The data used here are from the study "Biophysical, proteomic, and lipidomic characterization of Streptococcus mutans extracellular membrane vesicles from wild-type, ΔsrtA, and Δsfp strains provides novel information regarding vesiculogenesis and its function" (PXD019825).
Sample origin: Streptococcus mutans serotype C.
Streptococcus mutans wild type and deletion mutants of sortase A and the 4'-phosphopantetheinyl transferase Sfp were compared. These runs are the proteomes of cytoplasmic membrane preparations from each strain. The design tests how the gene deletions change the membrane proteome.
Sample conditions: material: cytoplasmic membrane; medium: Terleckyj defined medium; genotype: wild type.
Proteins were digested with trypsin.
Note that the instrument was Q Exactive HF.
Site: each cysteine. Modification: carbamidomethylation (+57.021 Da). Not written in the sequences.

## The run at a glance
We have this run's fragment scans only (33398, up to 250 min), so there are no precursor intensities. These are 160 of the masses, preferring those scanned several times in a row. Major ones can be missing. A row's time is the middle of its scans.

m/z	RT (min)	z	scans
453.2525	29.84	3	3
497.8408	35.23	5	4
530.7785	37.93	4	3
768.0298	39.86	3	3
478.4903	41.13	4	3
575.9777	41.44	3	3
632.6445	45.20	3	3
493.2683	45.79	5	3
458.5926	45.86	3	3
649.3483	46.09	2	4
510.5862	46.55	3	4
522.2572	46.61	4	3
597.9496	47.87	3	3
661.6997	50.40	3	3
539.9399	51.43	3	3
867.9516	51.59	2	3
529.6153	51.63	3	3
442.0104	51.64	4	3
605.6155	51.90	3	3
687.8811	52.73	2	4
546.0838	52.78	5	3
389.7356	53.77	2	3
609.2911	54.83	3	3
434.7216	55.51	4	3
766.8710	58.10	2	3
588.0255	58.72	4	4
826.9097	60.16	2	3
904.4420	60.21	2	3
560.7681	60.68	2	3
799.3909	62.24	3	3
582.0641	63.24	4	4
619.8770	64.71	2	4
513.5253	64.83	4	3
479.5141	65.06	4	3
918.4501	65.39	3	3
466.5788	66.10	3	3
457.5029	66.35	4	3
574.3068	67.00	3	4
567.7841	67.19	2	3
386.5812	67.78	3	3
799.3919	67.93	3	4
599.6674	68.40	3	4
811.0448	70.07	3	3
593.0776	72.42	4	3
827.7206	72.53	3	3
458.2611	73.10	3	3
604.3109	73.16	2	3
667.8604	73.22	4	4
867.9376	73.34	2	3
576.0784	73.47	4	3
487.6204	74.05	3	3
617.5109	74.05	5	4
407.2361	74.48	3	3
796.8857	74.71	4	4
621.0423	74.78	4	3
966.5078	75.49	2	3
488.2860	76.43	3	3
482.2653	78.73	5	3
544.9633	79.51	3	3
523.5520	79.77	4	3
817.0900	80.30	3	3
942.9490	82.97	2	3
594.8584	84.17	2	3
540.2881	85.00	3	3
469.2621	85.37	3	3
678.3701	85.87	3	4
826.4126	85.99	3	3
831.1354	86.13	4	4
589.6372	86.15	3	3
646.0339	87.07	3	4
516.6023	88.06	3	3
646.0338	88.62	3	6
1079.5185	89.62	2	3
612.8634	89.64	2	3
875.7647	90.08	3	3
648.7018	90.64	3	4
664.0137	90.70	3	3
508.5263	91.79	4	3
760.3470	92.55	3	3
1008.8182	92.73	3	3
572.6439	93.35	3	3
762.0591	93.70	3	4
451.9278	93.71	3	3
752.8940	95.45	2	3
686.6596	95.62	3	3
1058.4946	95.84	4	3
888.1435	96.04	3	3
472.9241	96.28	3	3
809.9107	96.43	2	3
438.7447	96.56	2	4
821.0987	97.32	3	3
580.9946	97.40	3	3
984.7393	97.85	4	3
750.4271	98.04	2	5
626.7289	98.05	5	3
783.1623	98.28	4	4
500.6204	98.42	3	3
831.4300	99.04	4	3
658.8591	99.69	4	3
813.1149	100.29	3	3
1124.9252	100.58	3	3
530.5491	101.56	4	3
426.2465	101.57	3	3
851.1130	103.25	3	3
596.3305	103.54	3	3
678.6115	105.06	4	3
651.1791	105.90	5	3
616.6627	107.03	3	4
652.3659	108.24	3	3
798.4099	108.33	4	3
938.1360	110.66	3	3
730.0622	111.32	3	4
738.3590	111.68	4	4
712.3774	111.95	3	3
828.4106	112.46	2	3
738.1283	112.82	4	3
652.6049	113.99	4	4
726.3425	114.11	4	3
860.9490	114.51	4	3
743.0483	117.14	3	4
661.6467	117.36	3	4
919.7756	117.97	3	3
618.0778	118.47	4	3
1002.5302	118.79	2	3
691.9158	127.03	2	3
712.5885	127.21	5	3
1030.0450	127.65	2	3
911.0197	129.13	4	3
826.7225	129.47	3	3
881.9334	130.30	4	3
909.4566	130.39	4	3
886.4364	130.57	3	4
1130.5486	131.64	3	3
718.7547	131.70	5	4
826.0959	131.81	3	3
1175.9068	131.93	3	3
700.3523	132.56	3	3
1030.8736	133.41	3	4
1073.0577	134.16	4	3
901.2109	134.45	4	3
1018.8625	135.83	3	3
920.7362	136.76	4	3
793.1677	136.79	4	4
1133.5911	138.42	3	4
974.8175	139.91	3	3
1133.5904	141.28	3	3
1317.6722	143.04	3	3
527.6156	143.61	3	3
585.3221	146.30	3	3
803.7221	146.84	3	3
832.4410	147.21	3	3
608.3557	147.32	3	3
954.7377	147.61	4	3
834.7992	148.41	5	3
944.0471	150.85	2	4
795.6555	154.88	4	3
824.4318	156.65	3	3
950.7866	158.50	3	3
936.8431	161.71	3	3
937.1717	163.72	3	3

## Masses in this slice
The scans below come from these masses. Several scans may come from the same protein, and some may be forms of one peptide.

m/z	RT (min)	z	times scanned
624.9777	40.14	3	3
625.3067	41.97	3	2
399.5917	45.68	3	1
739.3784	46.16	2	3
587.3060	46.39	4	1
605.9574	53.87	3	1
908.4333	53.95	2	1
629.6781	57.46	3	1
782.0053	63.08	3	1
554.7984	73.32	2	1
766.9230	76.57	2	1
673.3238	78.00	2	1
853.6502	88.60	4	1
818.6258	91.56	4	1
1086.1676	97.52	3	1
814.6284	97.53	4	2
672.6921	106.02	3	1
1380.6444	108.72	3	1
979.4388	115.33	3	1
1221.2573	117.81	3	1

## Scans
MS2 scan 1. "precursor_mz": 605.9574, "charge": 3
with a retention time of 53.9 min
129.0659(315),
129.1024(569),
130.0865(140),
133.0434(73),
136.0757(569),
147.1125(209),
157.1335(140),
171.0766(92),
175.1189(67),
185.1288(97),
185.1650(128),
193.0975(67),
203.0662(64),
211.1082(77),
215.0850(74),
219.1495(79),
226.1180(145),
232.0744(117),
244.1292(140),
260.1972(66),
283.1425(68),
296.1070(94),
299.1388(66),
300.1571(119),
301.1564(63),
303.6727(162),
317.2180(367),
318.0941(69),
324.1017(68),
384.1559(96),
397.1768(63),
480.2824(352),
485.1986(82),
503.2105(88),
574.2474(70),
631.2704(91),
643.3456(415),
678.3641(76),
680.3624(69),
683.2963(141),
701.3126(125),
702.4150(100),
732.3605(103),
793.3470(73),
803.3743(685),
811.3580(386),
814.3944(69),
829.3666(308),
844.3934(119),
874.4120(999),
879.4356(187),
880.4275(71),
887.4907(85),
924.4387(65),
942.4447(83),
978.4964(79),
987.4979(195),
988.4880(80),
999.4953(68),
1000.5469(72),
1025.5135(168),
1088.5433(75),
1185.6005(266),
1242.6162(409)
Annotated peaks:
y1+	147.1125
y2+	260.1972
y3+	317.2180
y4+	480.2824
y5+	643.3456
y6+	803.3743
y7+	874.4120
y8+	987.4979
y9+	1088.5433
y10+	1185.6005
y11+	1242.6162
y15++	844.3934
b2+	129.0659
b6+	574.2474
b7+	631.2704
b9+	829.3666
b10+	942.4447
y1-H2O+	129.1024
y1-NH3+	130.0865
b9-H2O+	811.3580
b10-H2O+	924.4387
int(IA-CO)	157.1335
int(IA)	185.1288
int(SD)	203.0662
int(AC)	232.0744
int(DK)	244.1292
int(CY-CO)	296.1070
int(SDD)	318.0941
int(CY)	324.1017
int(YYG)	384.1559
imm. C(cam)	133.0434
imm. Y	136.0757
Ranked matches:
* GASDDKGPTIACYYGLK | 99%

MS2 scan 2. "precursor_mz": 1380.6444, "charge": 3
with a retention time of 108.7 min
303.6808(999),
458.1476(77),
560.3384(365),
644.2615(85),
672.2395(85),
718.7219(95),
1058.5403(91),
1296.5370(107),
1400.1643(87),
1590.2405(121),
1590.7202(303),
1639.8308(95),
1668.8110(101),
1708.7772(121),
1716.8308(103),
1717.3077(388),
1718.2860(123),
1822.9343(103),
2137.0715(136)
Annotated peaks:
y5+	560.3384
y10+	1058.5403
y16+	1822.9343
y19+	2137.0715
y28++	1590.2405
y31++	1716.8308
Ranked matches:
* MGSVSMNPGVFSFDSQSEDNSIALNFRYPQGTDAQTIK at M+1 | 35%
* MGSVSMNPGVFSFDSQSEDN[Deamidated]SIALNFRYPQGTDAQTIK | 15%
* MGSVSMNPGVFSFDSQ[Deamidated]SEDNSIALNFRYPQGTDAQTIK | 5%
The 1 Da shift has two readings: isotope or deamidation.

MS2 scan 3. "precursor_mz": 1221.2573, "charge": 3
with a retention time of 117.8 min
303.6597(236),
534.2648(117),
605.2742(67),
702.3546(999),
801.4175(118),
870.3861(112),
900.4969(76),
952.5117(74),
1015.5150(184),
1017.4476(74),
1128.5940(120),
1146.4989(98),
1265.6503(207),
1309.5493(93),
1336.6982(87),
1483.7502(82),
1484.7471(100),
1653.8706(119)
Annotated peaks:
y5+	534.2648
y7+	702.3546
y8+	801.4175
y9+	900.4969
y10+	1015.5150
y11+	1128.5940
y12+	1265.6503
y13+	1336.6982
y14+	1483.7502
y16+	1653.8706
b5+	605.2742
b8+	870.3861
b9+	1017.4476
b10+	1146.4989
b11+	1309.5493
y14+ 13C	1484.7471
Ranked matches:
* NVNNYAGHFEYGQGDEVLGIFAHLDVVPAGSGWK at M+1 | 90%

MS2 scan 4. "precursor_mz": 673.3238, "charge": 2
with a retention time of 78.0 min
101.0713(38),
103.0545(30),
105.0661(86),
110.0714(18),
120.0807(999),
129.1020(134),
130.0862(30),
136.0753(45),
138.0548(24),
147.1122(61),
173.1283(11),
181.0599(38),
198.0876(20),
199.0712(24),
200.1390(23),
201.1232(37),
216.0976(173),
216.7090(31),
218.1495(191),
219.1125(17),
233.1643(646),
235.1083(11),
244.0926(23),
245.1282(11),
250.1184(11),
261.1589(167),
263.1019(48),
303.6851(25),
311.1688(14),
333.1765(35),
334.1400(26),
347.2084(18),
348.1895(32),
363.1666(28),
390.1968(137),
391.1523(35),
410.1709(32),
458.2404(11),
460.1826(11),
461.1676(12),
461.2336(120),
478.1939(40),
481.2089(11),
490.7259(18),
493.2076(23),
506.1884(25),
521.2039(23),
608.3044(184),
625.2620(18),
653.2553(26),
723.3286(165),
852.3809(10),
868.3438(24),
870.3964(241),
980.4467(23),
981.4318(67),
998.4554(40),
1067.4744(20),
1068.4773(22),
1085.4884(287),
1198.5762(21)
Annotated peaks:
y1+	147.1122
y2+	218.1495
y3+	333.1765
y4+	390.1968
y5+	461.2336
y6+	608.3044
y7+	723.3286
y8+	870.3964
y9+	998.4554
y10+	1085.4884
y11+	1198.5762
b2+	261.1589
b3+	348.1895
y1-H2O+	129.1020
y1-NH3+	130.0862
y2-H2O+	200.1390
y2-NH3+	201.1232
y8-H2O+	852.3809
y9-H2O+	980.4467
y9-NH3+	981.4318
y9-H2O++	490.7259
y10-H2O+	1067.4744
b4-H2O+	458.2404
a2+	233.1643
int(SQ-H2O)	198.0876
int(SQ)	216.0976
int(FA)	219.1125
int(FD-CO)	235.1083
int(AGD)	244.0926
int(FD)	263.1019
int(DFA)	334.1400
int(SQF)	363.1666
int(FDF)	410.1709
int(SQFD)	478.1939
int(FDFA)	481.2089
imm. Q	101.0713
imm. F	120.0807
y10-H2O+ 13C	1068.4773
Ranked matches:
* FLSQFDFAGDAK | 99%

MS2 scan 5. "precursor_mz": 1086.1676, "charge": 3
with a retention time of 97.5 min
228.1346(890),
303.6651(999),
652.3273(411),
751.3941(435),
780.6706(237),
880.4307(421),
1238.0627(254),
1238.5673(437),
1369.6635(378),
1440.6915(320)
Annotated peaks:
y5+	652.3273
y6+	751.3941
y7+	880.4307
y11+	1369.6635
y12+	1440.6915
y21++	1238.0627
b3+	228.1346
y21++ 13C	1238.5673
Ranked matches:
* GVAFGAMFPHSTDTMHQANEFVEVNDLYK at M+1 | 90%

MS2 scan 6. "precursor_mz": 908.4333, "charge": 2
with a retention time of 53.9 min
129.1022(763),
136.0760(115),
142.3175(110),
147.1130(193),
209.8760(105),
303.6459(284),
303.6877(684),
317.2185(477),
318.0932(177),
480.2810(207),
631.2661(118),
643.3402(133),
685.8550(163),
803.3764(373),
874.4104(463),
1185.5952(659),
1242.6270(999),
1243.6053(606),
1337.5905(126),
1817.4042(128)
Same neutral mass as scan 1, at another charge and at about the same time. Recurring here: scan 1's y1+, y3+, y4+, y5+, y6+, y7+, y10+ and y11+.
Annotated peaks:
y1+	147.1130
y3+	317.2185
y4+	480.2810
y5+	643.3402
y6+	803.3764
y7+	874.4104
y10+	1185.5952
y11+	1242.6270
y12++	685.8550
b7+	631.2661
y1-H2O+	129.1022
int(SDD)	318.0932
imm. Y	136.0760
Ranked matches:
* GASDDKGPTIACYYGLK | 99%

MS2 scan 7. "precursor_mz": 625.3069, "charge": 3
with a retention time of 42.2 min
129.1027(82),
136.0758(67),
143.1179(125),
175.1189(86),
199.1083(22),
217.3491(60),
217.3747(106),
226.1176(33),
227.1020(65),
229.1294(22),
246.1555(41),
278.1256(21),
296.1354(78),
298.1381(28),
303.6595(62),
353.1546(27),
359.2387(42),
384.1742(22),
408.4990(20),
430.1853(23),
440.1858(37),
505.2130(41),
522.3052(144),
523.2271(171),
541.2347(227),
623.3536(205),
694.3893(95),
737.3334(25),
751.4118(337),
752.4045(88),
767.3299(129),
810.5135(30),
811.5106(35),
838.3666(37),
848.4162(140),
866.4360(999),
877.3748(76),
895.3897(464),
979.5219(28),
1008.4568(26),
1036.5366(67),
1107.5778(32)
Annotated peaks:
y1+	175.1189
y2+	246.1555
y3+	359.2387
y4+	522.3052
y5+	623.3536
y6+	694.3893
y7+	751.4118
y8+	866.4360
y9+	979.5219
y10+	1036.5366
y11+	1107.5778
b3+	296.1354
b4+	353.1546
b5+	440.1858
b6+	541.2347
b8+	767.3299
b8++	384.1742
b9+	838.3666
b10+	895.3897
y2-NH3+	229.1294
y8-H2O+	848.4162
b3-H2O+	278.1256
b6-H2O+	523.2271
b10-H2O+	877.3748
int(TP)	199.1083
int(PE)	227.1020
int(PEA)	298.1381
imm. Y	136.0758
Ranked matches:
* SAHGSTPEAGIN[Deamidated]GATYLAR | 99%

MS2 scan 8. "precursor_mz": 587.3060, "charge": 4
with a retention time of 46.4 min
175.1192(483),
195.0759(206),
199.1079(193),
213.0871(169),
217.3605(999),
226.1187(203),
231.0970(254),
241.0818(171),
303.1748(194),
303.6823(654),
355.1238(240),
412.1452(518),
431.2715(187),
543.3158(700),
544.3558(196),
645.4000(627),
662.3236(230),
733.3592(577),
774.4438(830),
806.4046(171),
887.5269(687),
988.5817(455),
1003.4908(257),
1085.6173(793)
Annotated peaks:
y1+	175.1192
y4+	544.3558
y5+	645.4000
y6+	774.4438
Ranked matches:
* DWFDEIWLIAVSPETQIKR | 45%

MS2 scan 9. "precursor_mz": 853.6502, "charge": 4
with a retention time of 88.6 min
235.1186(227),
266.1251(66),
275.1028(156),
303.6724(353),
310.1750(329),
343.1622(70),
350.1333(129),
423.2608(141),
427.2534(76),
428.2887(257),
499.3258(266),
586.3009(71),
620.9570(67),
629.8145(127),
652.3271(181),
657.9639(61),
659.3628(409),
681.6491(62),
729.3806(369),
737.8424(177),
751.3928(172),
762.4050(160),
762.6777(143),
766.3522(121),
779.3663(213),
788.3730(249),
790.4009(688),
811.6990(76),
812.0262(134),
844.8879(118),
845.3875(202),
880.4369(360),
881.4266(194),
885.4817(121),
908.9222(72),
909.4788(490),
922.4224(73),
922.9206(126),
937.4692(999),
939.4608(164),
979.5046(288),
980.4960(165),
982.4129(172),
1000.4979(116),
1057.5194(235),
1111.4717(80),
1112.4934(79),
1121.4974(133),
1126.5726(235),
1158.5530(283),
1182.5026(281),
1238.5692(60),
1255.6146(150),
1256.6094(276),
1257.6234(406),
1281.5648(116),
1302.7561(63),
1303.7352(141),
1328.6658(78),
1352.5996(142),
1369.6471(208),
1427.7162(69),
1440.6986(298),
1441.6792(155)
Annotated peaks:
y2+	310.1750
y3+	423.2608
y5+	652.3271
y6+	751.3928
y7+	880.4369
y8+	979.5046
y9+	1126.5726
y10+	1255.6146
y11+	1369.6471
y12+	1440.6986
b7+	659.3628
b8+	790.4009
b9+	937.4692
b11++	586.3009
b12++	629.8145
b14++	737.8424
b15++	788.3730
b17++	922.4224
b18+++	657.9639
b19+++	681.6491
b21+++	762.6777
b22+++	811.6990
y19-NH3++	1112.4934
b15-H2O++	779.3663
b16-H2O++	844.8879
b16-NH3++	845.3875
a8+	762.4050
a9+	909.4788
int(PH)	235.1186
int(HQ)	266.1251
int(EVN)	343.1622
b22+++ 13C	812.0262
b17++ 13C	922.9206
Ranked matches:
* RGVAFGAMFPHSTDTMHQANEFVEVNDLYK | 99%

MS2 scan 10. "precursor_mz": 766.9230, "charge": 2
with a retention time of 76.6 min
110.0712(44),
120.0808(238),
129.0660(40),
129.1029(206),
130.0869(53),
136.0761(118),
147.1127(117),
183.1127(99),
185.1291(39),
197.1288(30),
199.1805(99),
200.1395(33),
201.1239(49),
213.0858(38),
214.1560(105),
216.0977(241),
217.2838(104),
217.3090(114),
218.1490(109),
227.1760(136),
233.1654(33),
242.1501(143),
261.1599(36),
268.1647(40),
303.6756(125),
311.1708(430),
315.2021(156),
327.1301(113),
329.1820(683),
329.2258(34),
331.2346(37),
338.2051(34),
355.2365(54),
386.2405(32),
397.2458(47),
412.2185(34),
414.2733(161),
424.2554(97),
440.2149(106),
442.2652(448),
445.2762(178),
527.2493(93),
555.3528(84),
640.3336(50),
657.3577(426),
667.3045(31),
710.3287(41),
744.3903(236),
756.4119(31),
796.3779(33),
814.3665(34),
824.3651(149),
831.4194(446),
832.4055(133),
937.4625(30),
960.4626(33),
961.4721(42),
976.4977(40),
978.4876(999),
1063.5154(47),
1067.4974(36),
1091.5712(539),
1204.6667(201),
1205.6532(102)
Annotated peaks:
y1+	147.1127
y2+	218.1490
y3+	331.2346
y4+	445.2762
y6+	657.3577
y7+	744.3903
y8+	831.4194
y9+	978.4876
y10+	1091.5712
y11+	1204.6667
b2+	201.1239
b3+	329.1820
b4+	442.2652
b5+	555.3528
y1-H2O+	129.1029
y1-NH3+	130.0869
y2-H2O+	200.1395
y6-NH3+	640.3336
y9-NH3+	961.4721
b2-H2O+	183.1127
b3-H2O+	311.1708
b4-H2O+	424.2554
a4+	414.2733
int(LA)	185.1291
int(LI-CO)	199.1805
int(PD)	213.0858
int(QL-CO)	214.1560
int(SQ)	216.0977
int(LI)	227.1760
int(IF-CO)	233.1654
int(QL)	242.1501
int(IF)	261.1599
int(PDN)	327.1301
int(QLI)	355.2365
int(PDNL)	440.2149
imm. F	120.0808
Ranked matches:
* LSQLIFSSPDNLAK | 99%

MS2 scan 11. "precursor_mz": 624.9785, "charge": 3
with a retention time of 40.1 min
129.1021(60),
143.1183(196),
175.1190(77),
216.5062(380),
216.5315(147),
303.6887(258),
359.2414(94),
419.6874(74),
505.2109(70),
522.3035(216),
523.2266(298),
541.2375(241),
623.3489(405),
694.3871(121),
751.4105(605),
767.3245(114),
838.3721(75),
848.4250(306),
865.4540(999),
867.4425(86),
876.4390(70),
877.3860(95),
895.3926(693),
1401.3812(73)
Relative to scan 7, the neutral mass is about 0.99 Da lighter. The peaks in common include scan 7's b9+, b10+, y1+, y3+, y4+, y5+, y6+ and y7+. Moved by the same mass: that scan's y8+ to 865.4540.
Annotated peaks:
y1+	175.1190
y3+	359.2414
y4+	522.3035
y5+	623.3489
y6+	694.3871
y7+	751.4105
y8+	865.4540
b6+	541.2375
b8+	767.3245
b9+	838.3721
b9++	419.6874
b10+	895.3926
y8-NH3+	848.4250
b6-H2O+	523.2266
b10-H2O+	877.3860
Ranked matches:
* SAHGSTPEAGINGATYLAR | 99%

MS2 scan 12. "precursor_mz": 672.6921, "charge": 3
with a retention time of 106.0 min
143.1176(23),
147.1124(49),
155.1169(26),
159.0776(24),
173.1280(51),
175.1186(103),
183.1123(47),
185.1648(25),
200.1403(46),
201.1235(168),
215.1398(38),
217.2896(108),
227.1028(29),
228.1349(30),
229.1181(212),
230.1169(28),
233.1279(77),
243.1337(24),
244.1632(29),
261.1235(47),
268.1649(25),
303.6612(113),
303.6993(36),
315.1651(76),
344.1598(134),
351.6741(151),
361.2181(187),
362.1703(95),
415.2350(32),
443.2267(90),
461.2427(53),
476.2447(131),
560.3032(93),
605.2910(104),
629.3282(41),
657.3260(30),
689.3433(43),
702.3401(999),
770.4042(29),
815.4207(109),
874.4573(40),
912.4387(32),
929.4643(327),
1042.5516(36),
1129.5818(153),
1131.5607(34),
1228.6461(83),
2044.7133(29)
Annotated peaks:
y1+	175.1186
y3+	361.2181
y4+	476.2447
y5+	605.2910
y6+	702.3401
y6++	351.6741
y7+	815.4207
y8+	929.4643
y9+	1042.5516
y10+	1129.5818
y11+	1228.6461
b2+	229.1181
b6+	689.3433
y8-NH3+	912.4387
b7-H2O+	770.4042
a2+	201.1235
int(IN-CO)	200.1403
int(PE)	227.1028
int(IN)	228.1349
int(PY-CO)	233.1279
int(PY)	261.1235
int(SIN)	315.1651
int(PYT-H2O)	344.1598
int(PYT)	362.1703
int(PYTVV)	560.3032
Ranked matches:
* IDVPYTVVSINLPEDSVR | 99%

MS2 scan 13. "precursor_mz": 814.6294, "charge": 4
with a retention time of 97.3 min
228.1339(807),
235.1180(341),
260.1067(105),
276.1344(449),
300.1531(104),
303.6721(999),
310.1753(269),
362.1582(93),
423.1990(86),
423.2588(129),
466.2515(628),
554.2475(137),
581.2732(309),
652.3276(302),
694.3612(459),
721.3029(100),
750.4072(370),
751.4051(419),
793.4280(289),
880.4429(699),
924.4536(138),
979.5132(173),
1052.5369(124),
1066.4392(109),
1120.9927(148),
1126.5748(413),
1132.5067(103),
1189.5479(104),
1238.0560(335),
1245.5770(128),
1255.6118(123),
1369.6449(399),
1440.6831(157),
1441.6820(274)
Relative to scan 9, this peptide measures about 156.08 Da lighter. Shared peaks include scan 9's y5+, y6+, y7+, y8+, y9+, y10+, y11+ and y12+.
Annotated peaks:
y2+	310.1753
y3+	423.2588
y5+	652.3276
y6+	751.4051
y7+	880.4429
y8+	979.5132
y9+	1126.5748
y10+	1255.6118
y11+	1369.6449
y12+	1440.6831
y19++	1120.9927
y20++	1189.5479
y21++	1238.0560
b3+	228.1339
int(PH)	235.1180
int(GAM)	260.1067
int(AFG)	276.1344
int(PHST)	423.1990
y12+ 13C	1441.6820
Ranked matches:
* GVAFGAMFPHSTDTMHQANEFVEVNDLYK | 99%

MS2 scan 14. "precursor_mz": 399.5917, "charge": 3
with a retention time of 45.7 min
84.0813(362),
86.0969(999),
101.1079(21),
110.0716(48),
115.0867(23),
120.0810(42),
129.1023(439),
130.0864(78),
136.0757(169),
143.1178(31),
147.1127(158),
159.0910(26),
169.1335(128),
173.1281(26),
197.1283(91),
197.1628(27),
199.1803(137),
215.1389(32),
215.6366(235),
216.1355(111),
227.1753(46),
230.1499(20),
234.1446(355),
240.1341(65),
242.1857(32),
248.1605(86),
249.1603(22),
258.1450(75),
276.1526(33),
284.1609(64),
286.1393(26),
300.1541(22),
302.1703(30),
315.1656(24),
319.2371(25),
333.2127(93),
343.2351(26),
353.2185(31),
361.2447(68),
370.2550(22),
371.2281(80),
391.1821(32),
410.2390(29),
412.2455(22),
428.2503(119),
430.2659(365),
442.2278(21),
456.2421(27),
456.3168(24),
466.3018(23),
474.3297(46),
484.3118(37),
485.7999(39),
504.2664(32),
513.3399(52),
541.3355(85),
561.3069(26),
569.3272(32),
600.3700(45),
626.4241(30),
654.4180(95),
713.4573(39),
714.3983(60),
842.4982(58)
Annotated peaks:
y1+	147.1127
y2+	234.1446
y3+	333.2127
y4+	430.2659
y4++	215.6366
y6+	600.3700
y7+	713.4573
y8+	842.4982
y9++	485.7999
b2+	227.1753
b4+	484.3118
b6+	654.4180
y1-H2O+	129.1023
y1-NH3+	130.0864
y2-H2O+	216.1355
b3-H2O++	169.1335
b4-H2O+	466.3018
a2+	199.1803
a4+	456.3168
a6+	626.4241
int(PV)	197.1283
int(KE-CO)	230.1499
int(KE-H2O)	240.1341
int(IK)	242.1857
int(KE)	258.1450
int(PVS)	284.1609
int(ELG)	300.1541
int(IKE-H2O)	353.2185
int(IKE)	371.2281
int(KELG)	428.2503
imm. K-NH3	84.0813
imm. L/I	86.0969
imm. K	101.1079
Ranked matches:
* IIKELGLPVSK | 99%

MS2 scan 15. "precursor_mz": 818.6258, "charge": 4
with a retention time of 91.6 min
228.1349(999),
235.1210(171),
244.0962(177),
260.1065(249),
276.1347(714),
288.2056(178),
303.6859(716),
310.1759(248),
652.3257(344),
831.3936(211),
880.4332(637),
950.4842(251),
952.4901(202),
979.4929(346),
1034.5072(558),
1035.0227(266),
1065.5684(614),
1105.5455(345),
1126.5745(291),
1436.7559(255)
Annotated peaks:
y2+	310.1759
y5+	652.3257
y7+	880.4332
y8+	979.4929
y9+	1126.5745
b3+	228.1349
int(AFG)	276.1347
Ranked matches:
* GVAFGAM[Oxidation]FPHSTDTMHQANEFVEVNDLYK | 30%
* GVAFGAMFPHSTDTM[Oxidation]HQANEFVEVNDLYK | 30%
Positional isomers that this scan does not fully resolve.

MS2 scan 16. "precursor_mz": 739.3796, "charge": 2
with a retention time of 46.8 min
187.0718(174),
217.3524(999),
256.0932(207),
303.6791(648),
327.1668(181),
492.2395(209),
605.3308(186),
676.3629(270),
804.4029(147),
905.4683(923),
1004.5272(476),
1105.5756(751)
Annotated peaks:
y4+	492.2395
y5+	605.3308
y6+	676.3629
y8+	905.4683
y9+	1004.5272
y10+	1105.5756
b2+	187.0718
b3-H2O+	256.0932
Ranked matches:
* GESVTVTQAITESR | 99%

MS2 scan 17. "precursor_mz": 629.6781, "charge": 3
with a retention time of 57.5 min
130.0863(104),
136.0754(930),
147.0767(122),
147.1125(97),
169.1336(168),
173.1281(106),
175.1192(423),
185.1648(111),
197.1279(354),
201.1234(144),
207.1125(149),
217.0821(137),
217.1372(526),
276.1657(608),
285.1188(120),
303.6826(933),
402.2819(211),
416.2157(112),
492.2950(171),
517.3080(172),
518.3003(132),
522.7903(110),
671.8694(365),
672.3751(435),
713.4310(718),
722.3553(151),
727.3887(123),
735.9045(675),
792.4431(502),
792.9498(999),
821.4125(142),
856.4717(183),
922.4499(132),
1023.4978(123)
Annotated peaks:
y1+	175.1192
y2+	276.1657
y4+	518.3003
y8++	522.7903
y11++	671.8694
y12++	735.9045
y13++	792.4431
y14++	856.4717
b4+	416.2157
y12-NH3++	727.3887
b3-H2O+	285.1188
a2+	147.0767
y11++ 13C	672.3751
y13++ 13C	792.9498
Ranked matches:
* SSQLQNAIIRQELETR at M+1 | 99%

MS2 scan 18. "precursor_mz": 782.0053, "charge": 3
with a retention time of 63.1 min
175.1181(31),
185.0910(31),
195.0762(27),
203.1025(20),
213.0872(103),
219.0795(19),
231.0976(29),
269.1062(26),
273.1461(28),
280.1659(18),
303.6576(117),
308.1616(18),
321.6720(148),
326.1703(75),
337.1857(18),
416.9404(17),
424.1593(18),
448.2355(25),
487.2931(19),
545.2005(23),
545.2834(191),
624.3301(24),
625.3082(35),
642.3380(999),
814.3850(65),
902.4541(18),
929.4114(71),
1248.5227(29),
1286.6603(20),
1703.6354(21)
Annotated peaks: none
Ranked matches: no peptide assigned

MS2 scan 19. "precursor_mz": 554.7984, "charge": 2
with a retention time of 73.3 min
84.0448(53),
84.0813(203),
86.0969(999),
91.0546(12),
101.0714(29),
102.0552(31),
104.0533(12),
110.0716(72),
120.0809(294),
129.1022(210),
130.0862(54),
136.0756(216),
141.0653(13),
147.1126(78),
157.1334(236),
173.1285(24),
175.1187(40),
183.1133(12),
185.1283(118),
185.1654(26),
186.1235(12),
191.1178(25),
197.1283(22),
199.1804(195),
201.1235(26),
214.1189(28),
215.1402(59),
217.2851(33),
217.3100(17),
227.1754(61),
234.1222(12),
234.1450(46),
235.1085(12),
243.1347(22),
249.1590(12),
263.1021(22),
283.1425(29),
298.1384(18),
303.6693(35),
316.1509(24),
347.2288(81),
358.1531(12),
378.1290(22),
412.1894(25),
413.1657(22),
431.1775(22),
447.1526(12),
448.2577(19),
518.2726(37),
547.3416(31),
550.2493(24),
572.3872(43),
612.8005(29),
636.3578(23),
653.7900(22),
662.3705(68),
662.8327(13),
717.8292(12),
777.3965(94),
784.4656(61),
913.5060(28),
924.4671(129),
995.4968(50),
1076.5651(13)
Annotated peaks:
y1+	147.1126
y2+	234.1450
y3+	347.2288
y5+	547.3416
y6+	662.3705
y7+	777.3965
y8+	924.4671
y9+	995.4968
b2+	185.1283
y1-H2O+	129.1022
y1-NH3+	130.0862
a2+	157.1334
int(SI-CO)	173.1285
int(SI-H2O)	183.1133
int(IL-CO)	199.1804
int(SI)	201.1235
int(IL)	227.1754
int(FD-CO)	235.1085
int(FD)	263.1021
int(DSI-H2O)	298.1384
int(DSI)	316.1509
int(FDD)	378.1290
int(DDSI)	431.1775
imm. K-NH3	84.0813
imm. L/I	86.0969
imm. F	120.0809
Ranked matches:
* LAFDDSILSK | 99%

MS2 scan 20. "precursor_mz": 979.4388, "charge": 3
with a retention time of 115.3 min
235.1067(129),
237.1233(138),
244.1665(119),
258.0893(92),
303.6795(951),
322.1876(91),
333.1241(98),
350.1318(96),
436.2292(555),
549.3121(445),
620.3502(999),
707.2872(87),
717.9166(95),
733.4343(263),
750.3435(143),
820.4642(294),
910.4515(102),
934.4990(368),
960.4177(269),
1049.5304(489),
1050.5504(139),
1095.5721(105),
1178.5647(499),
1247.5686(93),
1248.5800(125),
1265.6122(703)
Annotated peaks:
y2+	322.1876
y3+	436.2292
y4+	549.3121
y5+	620.3502
y6+	733.4343
y7+	820.4642
y8+	934.4990
y9+	1049.5304
y10+	1178.5647
y11+	1265.6122
b7+	707.2872
b10+	960.4177
y11-NH3+	1248.5800
b3-H2O+	258.0893
int(FS)	235.1067
int(SMN)	333.1241
int(SFD)	350.1318
Ranked matches:
* MGSVSMNPGVFSFDSQSEDNSIALNFR | 90%

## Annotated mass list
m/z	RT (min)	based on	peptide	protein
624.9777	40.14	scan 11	SAHGSTPEAGINGATYLAR	pepV
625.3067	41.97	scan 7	SAHGSTPEAGIN[Deamidated]GATYLAR	pepV
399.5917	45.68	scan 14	IIKELGLPVSK	pepV
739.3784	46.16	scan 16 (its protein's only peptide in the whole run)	GESVTVTQAITESR	DUF975 family protein (A0AAX1JZL9) (rests on one peptide)
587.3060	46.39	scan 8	DWFDEIWLIAVSPETQIKR (only a guess)	coaE, if the peptide is right
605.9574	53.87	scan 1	GASDDKGPTIACYYGLK	pepV
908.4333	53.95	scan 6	GASDDKGPTIACYYGLK	pepV
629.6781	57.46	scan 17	SSQLQNAIIRQELETR at M+1	coaE
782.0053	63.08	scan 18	unlabelled	-
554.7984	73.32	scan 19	LAFDDSILSK	Ferrous iron transport protein A (A0AAX1JZL0)
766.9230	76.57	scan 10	LSQLIFSSPDNLAK	coaE
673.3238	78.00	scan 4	FLSQFDFAGDAK	pepV
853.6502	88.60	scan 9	RGVAFGAMFPHSTDTMHQANEFVEVNDLYK	pepV
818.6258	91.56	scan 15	GVAFGAM[Oxidation]FPHSTDTMHQANEFVEVNDLYK (only a guess)	pepV, if the peptide is right
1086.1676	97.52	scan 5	GVAFGAMFPHSTDTMHQANEFVEVNDLYK at M+1	pepV
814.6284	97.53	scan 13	GVAFGAMFPHSTDTMHQANEFVEVNDLYK	pepV
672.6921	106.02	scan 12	IDVPYTVVSINLPEDSVR	Ferrous iron transport protein A (A0AAX1JZL0)
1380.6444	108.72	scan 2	MGSVSMNPGVFSFDSQSEDNSIALNFRYPQGTDAQTIK at M+1 (only a guess)	pepV, if the peptide is right
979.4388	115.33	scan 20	MGSVSMNPGVFSFDSQSEDNSIALNFR	pepV
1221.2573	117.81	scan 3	NVNNYAGHFEYGQGDEVLGIFAHLDVVPAGSGWK at M+1	pepV

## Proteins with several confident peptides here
- Scans 1, 3, 4, 5, 6, 7, 9, 11, 13, 14 and 20: 8 peptides of Dipeptidase (pepV, Q8DTT4). These scans cover residues 65-98, 115-142, 268-298, 326-352 and 427-456 of its 470 residues. Scans 2 and 15 may belong here too.
- Scans 10 and 17: 2 peptides of Dephospho-CoA kinase (coaE, Q8DSZ0). These scans cover residues 70-99 of its 198 residues. Scan 8 may belong here too.
- Scans 12 and 19: 2 peptides of Ferrous iron transport protein A (IGS65_005110, A0AAX1JZL0). These scans cover residues 8-25 and 57-66 of its 158 residues.